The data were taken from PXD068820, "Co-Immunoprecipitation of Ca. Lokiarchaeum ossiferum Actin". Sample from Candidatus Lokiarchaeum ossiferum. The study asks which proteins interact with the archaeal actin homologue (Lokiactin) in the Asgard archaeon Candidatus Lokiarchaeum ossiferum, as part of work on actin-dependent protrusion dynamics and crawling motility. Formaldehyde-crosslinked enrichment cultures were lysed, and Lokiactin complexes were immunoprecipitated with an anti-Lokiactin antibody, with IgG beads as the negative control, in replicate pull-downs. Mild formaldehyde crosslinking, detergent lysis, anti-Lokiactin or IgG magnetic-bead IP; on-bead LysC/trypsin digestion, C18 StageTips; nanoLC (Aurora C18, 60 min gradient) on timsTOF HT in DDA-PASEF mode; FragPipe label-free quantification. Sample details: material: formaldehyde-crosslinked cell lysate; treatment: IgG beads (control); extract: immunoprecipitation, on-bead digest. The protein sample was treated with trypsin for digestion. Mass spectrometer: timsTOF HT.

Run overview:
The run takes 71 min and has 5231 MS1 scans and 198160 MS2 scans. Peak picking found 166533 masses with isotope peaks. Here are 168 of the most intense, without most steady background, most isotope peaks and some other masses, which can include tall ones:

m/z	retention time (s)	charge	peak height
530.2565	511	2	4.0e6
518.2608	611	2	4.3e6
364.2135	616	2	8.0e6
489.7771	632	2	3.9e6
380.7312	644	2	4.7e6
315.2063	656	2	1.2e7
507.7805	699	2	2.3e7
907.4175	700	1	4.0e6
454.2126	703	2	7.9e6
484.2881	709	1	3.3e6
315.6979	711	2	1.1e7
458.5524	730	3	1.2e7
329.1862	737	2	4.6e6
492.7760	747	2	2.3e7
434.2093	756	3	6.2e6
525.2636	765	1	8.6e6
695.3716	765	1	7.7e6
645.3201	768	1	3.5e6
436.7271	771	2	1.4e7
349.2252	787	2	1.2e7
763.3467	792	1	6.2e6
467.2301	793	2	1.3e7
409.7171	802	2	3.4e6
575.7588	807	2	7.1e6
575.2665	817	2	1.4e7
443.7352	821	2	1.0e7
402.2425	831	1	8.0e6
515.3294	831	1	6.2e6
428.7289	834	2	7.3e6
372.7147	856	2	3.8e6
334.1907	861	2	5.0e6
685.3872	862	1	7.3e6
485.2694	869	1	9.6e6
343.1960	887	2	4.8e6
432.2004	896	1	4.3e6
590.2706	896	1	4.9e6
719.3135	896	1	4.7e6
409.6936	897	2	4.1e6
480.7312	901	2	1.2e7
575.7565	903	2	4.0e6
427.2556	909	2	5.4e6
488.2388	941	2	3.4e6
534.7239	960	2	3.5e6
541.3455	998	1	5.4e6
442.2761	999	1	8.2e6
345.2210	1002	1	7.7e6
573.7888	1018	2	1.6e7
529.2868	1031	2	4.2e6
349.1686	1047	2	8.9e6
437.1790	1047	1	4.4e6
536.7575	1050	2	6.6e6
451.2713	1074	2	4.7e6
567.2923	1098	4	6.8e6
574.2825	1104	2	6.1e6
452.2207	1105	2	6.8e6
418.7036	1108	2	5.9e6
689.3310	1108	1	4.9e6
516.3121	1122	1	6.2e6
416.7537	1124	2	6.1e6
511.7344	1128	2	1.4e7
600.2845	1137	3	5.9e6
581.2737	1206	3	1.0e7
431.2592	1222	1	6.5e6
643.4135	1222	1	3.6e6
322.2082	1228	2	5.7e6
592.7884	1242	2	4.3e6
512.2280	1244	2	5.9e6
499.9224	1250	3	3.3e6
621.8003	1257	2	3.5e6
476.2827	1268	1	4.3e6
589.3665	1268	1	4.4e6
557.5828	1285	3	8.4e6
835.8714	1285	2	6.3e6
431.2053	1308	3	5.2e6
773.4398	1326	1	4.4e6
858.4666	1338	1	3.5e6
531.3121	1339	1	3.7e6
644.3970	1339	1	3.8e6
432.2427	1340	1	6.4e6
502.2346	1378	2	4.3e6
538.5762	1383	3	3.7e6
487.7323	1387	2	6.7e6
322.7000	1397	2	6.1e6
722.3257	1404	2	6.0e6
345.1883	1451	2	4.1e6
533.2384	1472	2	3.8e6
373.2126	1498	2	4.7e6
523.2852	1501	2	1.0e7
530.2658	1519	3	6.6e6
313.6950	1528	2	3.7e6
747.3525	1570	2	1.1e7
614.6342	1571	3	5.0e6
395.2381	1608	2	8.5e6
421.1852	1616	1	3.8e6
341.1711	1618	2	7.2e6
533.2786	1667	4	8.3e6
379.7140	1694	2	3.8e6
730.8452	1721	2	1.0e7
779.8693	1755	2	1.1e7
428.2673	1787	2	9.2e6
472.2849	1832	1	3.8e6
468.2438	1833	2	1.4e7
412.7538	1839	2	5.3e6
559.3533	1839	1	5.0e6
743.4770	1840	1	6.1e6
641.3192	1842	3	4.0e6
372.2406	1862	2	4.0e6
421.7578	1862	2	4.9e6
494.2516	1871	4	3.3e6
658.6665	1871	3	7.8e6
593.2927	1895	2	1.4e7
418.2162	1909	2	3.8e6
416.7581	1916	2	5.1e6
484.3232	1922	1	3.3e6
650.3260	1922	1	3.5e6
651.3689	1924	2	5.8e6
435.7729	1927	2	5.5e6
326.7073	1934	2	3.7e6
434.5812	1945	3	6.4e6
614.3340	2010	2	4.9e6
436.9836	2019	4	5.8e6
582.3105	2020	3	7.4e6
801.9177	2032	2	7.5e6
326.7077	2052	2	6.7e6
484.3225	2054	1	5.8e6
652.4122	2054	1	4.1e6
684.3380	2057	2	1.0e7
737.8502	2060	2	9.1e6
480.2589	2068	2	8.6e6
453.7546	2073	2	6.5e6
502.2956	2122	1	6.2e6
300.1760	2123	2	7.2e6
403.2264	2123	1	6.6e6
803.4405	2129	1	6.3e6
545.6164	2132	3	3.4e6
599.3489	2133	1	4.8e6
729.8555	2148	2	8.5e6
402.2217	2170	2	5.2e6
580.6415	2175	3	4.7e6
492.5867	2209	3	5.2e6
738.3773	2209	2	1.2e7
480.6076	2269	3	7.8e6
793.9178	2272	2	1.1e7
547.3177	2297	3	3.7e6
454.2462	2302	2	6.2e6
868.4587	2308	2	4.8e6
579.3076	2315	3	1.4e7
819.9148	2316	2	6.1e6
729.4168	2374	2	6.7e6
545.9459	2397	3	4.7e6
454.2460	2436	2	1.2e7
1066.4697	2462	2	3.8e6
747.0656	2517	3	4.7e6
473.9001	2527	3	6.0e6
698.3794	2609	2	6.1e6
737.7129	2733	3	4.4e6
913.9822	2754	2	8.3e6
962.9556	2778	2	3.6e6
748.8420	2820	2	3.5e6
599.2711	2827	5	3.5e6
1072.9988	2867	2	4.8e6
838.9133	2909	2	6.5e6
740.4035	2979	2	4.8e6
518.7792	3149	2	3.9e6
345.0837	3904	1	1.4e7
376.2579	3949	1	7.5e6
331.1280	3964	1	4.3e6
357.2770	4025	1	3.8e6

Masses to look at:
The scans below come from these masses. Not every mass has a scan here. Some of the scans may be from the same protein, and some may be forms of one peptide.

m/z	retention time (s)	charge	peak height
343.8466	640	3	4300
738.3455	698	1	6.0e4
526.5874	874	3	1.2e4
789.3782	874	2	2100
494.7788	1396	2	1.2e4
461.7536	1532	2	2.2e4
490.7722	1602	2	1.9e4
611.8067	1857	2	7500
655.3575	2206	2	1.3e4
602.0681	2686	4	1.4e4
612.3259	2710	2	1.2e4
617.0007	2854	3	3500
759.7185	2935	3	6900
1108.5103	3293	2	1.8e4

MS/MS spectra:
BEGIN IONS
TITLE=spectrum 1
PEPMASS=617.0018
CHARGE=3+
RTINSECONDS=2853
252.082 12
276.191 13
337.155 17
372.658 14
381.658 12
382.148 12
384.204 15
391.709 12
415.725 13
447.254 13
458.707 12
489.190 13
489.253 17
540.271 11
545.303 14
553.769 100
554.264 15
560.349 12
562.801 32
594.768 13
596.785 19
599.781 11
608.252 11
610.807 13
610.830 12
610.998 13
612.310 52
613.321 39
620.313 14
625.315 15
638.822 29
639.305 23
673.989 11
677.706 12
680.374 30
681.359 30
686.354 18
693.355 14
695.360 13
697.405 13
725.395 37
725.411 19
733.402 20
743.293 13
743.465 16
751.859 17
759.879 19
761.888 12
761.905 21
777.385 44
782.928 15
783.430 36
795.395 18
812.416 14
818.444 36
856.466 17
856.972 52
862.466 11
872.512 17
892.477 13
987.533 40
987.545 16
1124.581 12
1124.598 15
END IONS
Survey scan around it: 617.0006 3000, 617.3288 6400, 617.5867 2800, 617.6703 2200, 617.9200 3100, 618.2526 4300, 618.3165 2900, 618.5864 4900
Interpreted peaks: 743.465: y7 | 872.512: y8 | 987.533: y9 | 1124.598: y10 | 562.801: y10^2 | 733.402: y13^2 | 782.928: y14^2 | 856.466: y15^2 | 384.204: b3 | 612.310: b5 | 725.395: b6 | 862.466: b7 | 489.253: b8^2 | 553.769: b9^2 | 638.822: b11^2 | 695.360: b12^2 | 759.879: b13^2 | 795.395: b14^2 | 610.830: y11-NH3^2 | 686.354: b12-H2O^2 | 697.405: a6 | 610.998: precursor-H2O^3
Proposed peptide: HFVEVLHDEIGLEAIK - very strong, 99%

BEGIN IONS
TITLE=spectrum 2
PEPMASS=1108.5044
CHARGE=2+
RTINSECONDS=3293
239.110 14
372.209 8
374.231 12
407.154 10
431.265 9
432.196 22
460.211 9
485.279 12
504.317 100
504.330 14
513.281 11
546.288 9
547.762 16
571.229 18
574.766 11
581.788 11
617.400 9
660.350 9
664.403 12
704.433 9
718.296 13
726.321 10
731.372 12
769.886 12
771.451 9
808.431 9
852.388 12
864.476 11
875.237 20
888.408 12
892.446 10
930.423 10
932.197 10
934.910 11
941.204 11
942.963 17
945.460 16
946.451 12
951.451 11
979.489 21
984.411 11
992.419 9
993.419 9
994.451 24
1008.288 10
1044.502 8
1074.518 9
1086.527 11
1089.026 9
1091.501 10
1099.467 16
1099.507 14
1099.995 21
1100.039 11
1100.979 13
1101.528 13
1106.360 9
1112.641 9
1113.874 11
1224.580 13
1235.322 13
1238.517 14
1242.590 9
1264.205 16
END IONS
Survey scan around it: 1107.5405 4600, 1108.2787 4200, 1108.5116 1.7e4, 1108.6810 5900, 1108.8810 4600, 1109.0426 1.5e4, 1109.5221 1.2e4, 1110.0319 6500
Interpreted peaks: 504.317: y4 | 617.400: y5 | 704.433: y6 | 864.476: y7 | 979.489: y8 | 1224.580: y10 | 460.211: b4 | 992.419: b8 | 571.229: b5-H2O | 718.296: b6-H2O | 1099.507: precursor-H2O^2 | 1099.995: precursor-NH3^2 | 993.419: b8 isotope
Proposed peptide: TQETEFQQNMDC[+57.0215]SLPFLK - strong, 90%

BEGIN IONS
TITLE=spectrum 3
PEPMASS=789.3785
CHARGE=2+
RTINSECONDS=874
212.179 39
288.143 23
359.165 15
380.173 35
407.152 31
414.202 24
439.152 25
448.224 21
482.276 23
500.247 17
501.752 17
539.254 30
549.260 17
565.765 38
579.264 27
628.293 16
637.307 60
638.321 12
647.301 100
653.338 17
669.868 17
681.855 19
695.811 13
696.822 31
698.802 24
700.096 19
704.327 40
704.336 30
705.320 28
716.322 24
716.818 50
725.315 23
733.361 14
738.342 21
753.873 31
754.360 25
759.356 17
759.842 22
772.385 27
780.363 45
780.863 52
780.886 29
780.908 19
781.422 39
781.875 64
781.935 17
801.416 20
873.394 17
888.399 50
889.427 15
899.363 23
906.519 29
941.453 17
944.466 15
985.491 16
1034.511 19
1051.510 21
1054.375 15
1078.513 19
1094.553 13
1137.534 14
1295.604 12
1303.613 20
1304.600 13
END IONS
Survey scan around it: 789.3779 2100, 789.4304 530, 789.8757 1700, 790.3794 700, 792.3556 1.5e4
Interpreted peaks: 500.247: y4 | 637.307: y5 | 888.399: y7 | 565.765: y9^2 | 647.301: y10^2 | 704.327: y11^2 | 448.224: b4 | 941.453: b8 | 1078.513: b9 | 716.322: b12^2 | 695.811: y11-NH3^2 | 780.363: precursor-H2O^2 | 780.863: precursor-NH3^2
Proposed peptide: AVNYELNHHSHEK - very strong, 98%

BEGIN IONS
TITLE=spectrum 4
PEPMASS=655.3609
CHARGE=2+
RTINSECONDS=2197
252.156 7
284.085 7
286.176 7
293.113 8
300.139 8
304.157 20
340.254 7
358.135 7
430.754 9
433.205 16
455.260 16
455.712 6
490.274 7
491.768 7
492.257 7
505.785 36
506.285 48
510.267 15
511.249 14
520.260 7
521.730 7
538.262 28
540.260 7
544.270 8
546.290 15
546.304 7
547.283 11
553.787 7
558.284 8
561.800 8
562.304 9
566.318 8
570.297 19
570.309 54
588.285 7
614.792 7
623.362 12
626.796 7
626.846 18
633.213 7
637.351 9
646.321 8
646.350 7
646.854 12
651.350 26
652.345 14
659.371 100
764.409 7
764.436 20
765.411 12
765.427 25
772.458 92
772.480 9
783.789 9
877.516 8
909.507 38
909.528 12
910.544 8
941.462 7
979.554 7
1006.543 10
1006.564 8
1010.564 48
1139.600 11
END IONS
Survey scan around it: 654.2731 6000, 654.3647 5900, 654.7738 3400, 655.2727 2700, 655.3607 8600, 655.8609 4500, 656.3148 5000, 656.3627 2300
Interpreted peaks: 304.157: y2 | 433.205: y3 | 546.290: y4 | 659.371: y5 | 772.458: y6 | 909.507: y7 | 455.260: y7^2 | 1010.564: y8 | 505.785: y8^2 | 1139.600: y9 | 570.309: y9^2 | 626.846: y10^2 | 538.262: b5 | 651.350: b6 | 764.436: b7 | 877.516: b8 | 1006.564: b9 | 561.800: y9-NH3^2 | 520.260: b5-H2O | 510.267: a5 | 646.350: precursor-H2O^2 | 646.854: precursor-NH3^2 | 562.304: y9-NH3^2 isotope
Proposed peptide: GIETHLIIEER - very strong, 99%

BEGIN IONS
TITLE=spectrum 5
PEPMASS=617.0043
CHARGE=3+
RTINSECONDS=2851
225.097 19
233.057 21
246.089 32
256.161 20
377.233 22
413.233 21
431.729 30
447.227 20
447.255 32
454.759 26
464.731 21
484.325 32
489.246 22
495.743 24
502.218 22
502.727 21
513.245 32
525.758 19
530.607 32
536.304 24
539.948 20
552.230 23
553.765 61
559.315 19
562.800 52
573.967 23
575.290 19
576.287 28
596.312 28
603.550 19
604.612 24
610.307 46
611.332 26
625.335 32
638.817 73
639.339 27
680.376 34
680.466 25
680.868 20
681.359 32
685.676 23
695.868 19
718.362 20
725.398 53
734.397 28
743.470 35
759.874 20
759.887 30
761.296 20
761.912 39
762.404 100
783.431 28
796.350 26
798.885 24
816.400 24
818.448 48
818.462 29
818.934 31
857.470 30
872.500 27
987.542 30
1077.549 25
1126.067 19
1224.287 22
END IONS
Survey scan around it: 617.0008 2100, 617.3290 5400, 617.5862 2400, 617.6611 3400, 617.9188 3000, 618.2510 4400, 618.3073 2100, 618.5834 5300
Same precursor as scan 1 and at about the same time. Shared peaks include scan 1's b8^2, b9^2, b11^2, b13^2, y7, y8, y9 and y10^2.
Interpreted peaks: 743.470: y7 | 872.500: y8 | 987.542: y9 | 562.800: y10^2 | 513.245: b4 | 725.398: b6 | 431.729: b7^2 | 489.246: b8^2 | 553.765: b9^2 | 610.307: b10^2 | 638.817: b11^2 | 759.887: b13^2 | 611.332: precursor-NH3^3
Proposed peptide: HFVEVLHDEIGLEAIK - very strong, 99%

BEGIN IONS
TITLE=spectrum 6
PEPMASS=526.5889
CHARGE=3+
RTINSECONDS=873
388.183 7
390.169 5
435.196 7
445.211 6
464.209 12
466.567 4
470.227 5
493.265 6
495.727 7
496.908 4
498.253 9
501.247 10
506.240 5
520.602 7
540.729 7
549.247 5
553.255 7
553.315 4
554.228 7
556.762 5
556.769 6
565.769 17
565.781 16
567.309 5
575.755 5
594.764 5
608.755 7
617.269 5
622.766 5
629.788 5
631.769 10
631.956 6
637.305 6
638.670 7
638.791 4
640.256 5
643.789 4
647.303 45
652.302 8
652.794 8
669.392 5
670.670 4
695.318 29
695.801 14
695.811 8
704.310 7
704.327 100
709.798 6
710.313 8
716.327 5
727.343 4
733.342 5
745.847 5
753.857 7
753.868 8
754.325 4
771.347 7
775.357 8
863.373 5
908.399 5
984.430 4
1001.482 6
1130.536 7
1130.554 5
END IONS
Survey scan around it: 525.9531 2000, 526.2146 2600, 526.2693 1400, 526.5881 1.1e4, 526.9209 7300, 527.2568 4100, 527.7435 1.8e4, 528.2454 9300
The same neutral mass as scan 3, in a different charge state and at about the same time. Shared peaks include scan 3's b12^2, y5, y9^2, y10^2 and y11^2.
Interpreted peaks: 637.305: y5 | 1001.482: y8 | 501.247: y8^2 | 1130.536: y9 | 565.769: y9^2 | 647.303: y10^2 | 704.327: y11^2 | 753.857: y12^2 | 716.327: b12^2 | 556.769: y9-H2O^2 | 638.791: y10-NH3^2 | 695.318: y11-H2O^2 | 695.811: y11-NH3^2
Proposed peptide: AVNYELNHHSHEK - very strong, 99%

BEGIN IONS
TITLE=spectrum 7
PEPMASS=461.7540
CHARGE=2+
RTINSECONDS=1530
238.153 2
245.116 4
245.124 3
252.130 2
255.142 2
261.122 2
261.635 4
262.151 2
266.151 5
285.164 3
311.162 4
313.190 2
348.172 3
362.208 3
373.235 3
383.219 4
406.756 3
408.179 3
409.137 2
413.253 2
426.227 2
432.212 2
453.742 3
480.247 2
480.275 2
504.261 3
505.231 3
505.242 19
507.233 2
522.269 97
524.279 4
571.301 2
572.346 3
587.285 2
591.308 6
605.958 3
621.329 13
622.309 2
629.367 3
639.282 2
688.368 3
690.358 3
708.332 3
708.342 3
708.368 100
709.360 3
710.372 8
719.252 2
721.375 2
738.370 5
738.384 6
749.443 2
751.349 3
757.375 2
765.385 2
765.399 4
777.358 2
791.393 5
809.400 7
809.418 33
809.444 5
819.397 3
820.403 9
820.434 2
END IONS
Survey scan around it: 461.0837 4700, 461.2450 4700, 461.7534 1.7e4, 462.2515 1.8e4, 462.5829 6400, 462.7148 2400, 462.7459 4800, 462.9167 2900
Interpreted peaks: 262.151: y2 | 522.269: y4 | 261.635: y4^2 | 621.329: y5 | 708.368: y6 | 809.418: y7 | 245.124: y2-NH3 | 504.261: y4-H2O | 505.242: y4-NH3 | 690.358: y6-H2O | 791.393: y7-H2O | 480.275: b5-H2O | 261.122: int PY
Proposed peptide: LTSVPYSR - very strong, 99%

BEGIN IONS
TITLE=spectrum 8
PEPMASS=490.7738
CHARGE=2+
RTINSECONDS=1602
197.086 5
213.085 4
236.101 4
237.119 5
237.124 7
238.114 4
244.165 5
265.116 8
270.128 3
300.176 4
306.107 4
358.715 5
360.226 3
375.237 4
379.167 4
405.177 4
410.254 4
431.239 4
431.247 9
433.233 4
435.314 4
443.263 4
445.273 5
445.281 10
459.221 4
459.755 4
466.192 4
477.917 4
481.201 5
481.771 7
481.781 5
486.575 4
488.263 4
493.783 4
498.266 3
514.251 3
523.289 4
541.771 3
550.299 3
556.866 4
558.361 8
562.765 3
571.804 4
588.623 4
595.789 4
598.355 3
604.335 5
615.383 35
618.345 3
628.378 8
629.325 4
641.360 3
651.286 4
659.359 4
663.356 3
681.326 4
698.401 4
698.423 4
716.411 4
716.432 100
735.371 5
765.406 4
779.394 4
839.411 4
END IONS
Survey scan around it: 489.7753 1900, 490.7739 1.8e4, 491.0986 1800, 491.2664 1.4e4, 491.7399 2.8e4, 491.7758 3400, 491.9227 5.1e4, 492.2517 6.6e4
Interpreted peaks: 445.273: y4 | 558.361: y5 | 615.383: y6 | 716.432: y7 | 358.715: y7^2 | 265.116: b2 | 735.371: b7 | 598.355: y6-NH3 | 698.423: y7-H2O | 431.247: y8-H2O^2 | 405.177: b4-H2O | 237.124: a2 | 481.771: precursor-H2O^2
Proposed peptide: TYTGIAQVK - very strong, 99%

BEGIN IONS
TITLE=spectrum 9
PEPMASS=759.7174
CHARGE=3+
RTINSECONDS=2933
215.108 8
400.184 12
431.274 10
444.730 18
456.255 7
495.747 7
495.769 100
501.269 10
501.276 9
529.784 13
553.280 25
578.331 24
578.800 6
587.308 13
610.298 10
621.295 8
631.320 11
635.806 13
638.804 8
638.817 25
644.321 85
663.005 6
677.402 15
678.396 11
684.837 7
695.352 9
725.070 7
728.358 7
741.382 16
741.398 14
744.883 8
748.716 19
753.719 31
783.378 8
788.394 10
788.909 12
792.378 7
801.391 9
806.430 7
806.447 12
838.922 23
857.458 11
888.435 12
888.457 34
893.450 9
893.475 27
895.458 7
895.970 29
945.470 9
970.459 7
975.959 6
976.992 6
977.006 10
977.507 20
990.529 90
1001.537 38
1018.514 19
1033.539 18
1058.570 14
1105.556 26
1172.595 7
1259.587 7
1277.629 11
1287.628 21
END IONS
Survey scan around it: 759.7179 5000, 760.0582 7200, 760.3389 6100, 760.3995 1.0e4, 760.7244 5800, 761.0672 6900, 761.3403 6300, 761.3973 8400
Interpreted peaks: 578.331: y5 | 677.402: y6 | 806.447: y7 | 893.475: y8 | 990.529: y9 | 495.769: y9^2 | 1105.556: y10 | 553.280: y10^2 | 610.298: y11^2 | 638.817: y12^2 | 695.352: y13^2 | 456.255: b4 | 741.382: b7 | 888.457: b8 | 444.730: b8^2 | 1001.537: b9 | 501.276: b9^2 | 1058.570: b10 | 529.784: b10^2 | 1172.595: b11 | 1287.628: b12 | 644.321: b12^2 | 1259.587: y12-NH3 | 635.806: b12-NH3^2 | 792.378: b15-NH3^2 | 753.719: precursor-H2O^3 | 400.184: int IGND
Proposed peptide: LEGRPSTFIGNDPSEVFGNIK - very strong, 99%

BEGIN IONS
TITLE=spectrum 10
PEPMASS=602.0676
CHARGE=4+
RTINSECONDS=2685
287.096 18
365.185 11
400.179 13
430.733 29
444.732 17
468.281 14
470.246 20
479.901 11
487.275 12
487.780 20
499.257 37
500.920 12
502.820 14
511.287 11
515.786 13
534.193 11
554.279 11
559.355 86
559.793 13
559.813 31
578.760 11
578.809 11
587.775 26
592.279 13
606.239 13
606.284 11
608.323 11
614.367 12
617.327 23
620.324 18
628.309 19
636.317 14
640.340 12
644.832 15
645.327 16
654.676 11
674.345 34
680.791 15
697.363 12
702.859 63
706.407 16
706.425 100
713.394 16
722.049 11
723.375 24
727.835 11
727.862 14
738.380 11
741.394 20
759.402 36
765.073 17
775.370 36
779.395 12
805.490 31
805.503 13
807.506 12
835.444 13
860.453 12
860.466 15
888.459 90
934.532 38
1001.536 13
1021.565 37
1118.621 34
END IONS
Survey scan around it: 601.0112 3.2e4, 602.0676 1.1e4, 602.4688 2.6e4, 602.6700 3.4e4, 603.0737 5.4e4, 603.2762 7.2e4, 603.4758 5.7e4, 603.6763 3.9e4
Against scan 9, the neutral mass is about 128.11 Da heavier. Shared peaks include that scan's b7, b8, b8^2 and b9. Shifted by that mass, divided by the ion's charge: scan 9's y5 to 706.425 (y6 here), y8 to 1021.565 (y9 here), y9 to 1118.621 (y10 here), y9^2 to 559.813 (y10^2 here), y10^2 to 617.327 (y11^2 here).
Interpreted peaks: 559.355: y5 | 706.425: y6 | 805.490: y7 | 934.532: y8 | 1021.565: y9 | 511.287: y9^2 | 1118.621: y10 | 559.813: y10^2 | 617.327: y11^2 | 674.345: y12^2 | 702.859: y13^2 | 759.402: y14^2 | 640.340: b6 | 741.394: b7 | 888.459: b8 | 444.732: b8^2 | 1001.536: b9 | 608.323: y11-H2O^2 | 723.375: b7-H2O | 713.394: a7 | 860.466: a8 | 287.096: int GND | 400.179: int IGND
Proposed peptide: LEGRPSTFIGNDPSEVFGNIKK - very strong, 99%

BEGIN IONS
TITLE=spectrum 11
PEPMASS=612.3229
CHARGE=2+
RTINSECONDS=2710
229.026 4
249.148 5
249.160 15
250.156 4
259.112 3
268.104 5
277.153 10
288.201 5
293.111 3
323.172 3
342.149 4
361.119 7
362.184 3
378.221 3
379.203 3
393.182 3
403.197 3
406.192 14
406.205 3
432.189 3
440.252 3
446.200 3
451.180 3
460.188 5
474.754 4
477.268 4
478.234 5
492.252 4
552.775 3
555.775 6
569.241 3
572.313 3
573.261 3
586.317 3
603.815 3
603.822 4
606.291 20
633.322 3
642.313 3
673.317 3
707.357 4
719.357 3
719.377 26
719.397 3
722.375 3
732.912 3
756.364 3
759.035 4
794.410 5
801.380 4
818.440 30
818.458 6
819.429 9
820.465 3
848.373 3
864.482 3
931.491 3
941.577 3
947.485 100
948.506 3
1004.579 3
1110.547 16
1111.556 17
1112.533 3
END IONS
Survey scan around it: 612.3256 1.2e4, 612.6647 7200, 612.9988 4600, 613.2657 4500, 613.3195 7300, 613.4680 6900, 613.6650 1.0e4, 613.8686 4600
Interpreted peaks: 492.252: y4 | 606.291: y5 | 719.377: y6 | 818.440: y7 | 947.485: y8 | 1110.547: y9 | 555.775: y9^2 | 277.153: b2 | 406.192: b3 | 249.160: a2 | 603.815: precursor-NH3^2 | 293.111: int YE | 361.119: int NDM | 460.188: int NDMV | 1111.556: y9 isotope
Proposed peptide: IYEVLNDMVK - very strong, 99%

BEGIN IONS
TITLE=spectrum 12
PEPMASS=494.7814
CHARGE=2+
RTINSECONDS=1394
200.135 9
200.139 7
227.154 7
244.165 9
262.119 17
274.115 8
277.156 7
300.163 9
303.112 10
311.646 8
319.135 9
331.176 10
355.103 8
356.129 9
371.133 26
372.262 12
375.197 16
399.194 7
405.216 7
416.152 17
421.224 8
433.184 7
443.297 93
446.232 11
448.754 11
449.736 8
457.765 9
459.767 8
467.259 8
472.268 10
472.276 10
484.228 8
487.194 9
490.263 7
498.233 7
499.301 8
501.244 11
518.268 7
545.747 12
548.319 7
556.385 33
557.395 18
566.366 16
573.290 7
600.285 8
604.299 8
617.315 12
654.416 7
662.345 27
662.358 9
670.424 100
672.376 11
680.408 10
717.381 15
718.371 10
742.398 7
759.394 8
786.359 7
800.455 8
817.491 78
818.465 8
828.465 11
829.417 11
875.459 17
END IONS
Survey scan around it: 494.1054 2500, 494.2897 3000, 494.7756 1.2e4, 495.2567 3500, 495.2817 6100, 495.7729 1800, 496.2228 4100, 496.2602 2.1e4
Interpreted peaks: 244.165: y2 | 372.262: y3 | 443.297: y4 | 556.385: y5 | 670.424: y6 | 817.491: y7 | 319.135: b3 | 433.184: b4 | 617.315: b6 | 800.455: y7-NH3 | 457.765: y8-NH3^2 | 416.152: b4-NH3 | 600.285: b6-NH3 | 200.139: int AK | 262.119: int NF
Proposed peptide: GNFNIAKPK - very strong, 99%

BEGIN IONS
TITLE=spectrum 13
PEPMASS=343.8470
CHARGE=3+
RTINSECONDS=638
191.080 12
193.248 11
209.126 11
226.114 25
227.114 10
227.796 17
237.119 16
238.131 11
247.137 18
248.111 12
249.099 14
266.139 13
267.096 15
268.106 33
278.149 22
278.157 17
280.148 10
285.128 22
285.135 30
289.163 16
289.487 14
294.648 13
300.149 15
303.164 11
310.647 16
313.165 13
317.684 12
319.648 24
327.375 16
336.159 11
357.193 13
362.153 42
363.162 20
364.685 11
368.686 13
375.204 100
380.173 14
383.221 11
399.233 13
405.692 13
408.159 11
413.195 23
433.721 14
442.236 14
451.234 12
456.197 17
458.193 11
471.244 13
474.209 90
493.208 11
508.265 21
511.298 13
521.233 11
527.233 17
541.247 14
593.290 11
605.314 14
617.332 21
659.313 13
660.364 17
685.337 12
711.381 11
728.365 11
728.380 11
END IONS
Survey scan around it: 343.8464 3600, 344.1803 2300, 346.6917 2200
Interpreted peaks: 278.157: y2 | 375.204: y3 | 617.332: y5 | 285.135: b2 | 413.195: b3 | 527.233: b4 | 357.193: y3-H2O | 728.380: y6-NH3 | 364.685: y6-NH3^2 | 508.265: int HQNK
Proposed peptide: FHQNKPMK - strong, 95%

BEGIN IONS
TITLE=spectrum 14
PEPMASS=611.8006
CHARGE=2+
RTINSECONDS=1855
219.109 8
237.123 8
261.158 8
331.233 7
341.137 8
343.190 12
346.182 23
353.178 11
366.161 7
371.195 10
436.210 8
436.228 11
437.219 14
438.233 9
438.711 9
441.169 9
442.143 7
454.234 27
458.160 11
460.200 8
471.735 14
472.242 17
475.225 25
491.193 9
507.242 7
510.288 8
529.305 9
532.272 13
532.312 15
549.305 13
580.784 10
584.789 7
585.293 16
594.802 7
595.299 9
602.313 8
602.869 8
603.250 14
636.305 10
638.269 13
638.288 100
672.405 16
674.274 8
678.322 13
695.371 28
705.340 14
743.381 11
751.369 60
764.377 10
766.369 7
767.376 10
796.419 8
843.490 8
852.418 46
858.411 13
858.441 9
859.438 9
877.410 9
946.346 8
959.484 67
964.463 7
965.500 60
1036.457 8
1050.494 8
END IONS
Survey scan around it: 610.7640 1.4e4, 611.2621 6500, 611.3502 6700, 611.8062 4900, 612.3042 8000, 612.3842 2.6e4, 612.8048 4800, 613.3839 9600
Interpreted peaks: 346.182: y3 | 475.225: y4 | 638.288: y5 | 751.369: y6 | 852.418: y7 | 965.500: y8 | 371.195: b3 | 472.242: b4 | 353.178: b3-H2O | 454.234: b4-H2O | 507.242: int TIYE
Proposed peptide: EQLTIYEGNR - very strong, 99%

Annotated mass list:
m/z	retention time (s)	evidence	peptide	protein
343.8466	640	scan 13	FHQNKPMK	H(2):CoB-CoM heterodisulfide,ferredoxin reductase subunit B (A0ABY6HV07)
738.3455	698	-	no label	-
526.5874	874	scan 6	AVNYELNHHSHEK	H(2):CoB-CoM heterodisulfide,ferredoxin reductase subunit B (A0ABY6HV07)
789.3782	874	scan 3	AVNYELNHHSHEK	H(2):CoB-CoM heterodisulfide,ferredoxin reductase subunit B (A0ABY6HV07)
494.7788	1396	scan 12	GNFNIAKPK	Transcription regulator TrmB N-terminal domain-containing protein (A0ABY6HVX3)
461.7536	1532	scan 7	LTSVPYSR	Transcription regulator TrmB N-terminal domain-containing protein (A0ABY6HVX3)
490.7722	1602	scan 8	TYTGIAQVK	H(2):CoB-CoM heterodisulfide,ferredoxin reductase subunit B (A0ABY6HV07)
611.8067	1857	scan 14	EQLTIYEGNR	Transcription regulator TrmB N-terminal domain-containing protein (A0ABY6HVX3)
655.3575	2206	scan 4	GIETHLIIEER	Transcription regulator TrmB N-terminal domain-containing protein (A0ABY6HVX3)
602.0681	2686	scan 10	LEGRPSTFIGNDPSEVFGNIKK	Transcription regulator TrmB N-terminal domain-containing protein (A0ABY6HVX3)
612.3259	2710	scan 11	IYEVLNDMVK	Transcription regulator TrmB N-terminal domain-containing protein (A0ABY6HVX3)
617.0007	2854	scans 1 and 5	HFVEVLHDEIGLEAIK	H(2):CoB-CoM heterodisulfide,ferredoxin reductase subunit B (A0ABY6HV07)
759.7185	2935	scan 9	LEGRPSTFIGNDPSEVFGNIK	Transcription regulator TrmB N-terminal domain-containing protein (A0ABY6HVX3)
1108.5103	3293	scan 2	TQETEFQQNMDC[+57.0215]SLPFLK	Transcription regulator TrmB N-terminal domain-containing protein (A0ABY6HVX3)

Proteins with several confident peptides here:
- Scans 1, 3, 5, 6, 8 and 13: 4 peptides of H(2):CoB-CoM heterodisulfide,ferredoxin reductase subunit B (NEF87_003525, A0ABY6HV07). These scans cover residues 92-104, 117-141 and 283-290 of its 297 residues.
- Scans 2, 4, 7, 9, 10, 11, 12 and 14: 8 peptides of Transcription regulator TrmB N-terminal domain-containing protein (NEF87_003778, A0ABY6HVX3). These scans cover residues 47-64, 71-110, 122-131, 173-183 and 223-231 of its 262 residues.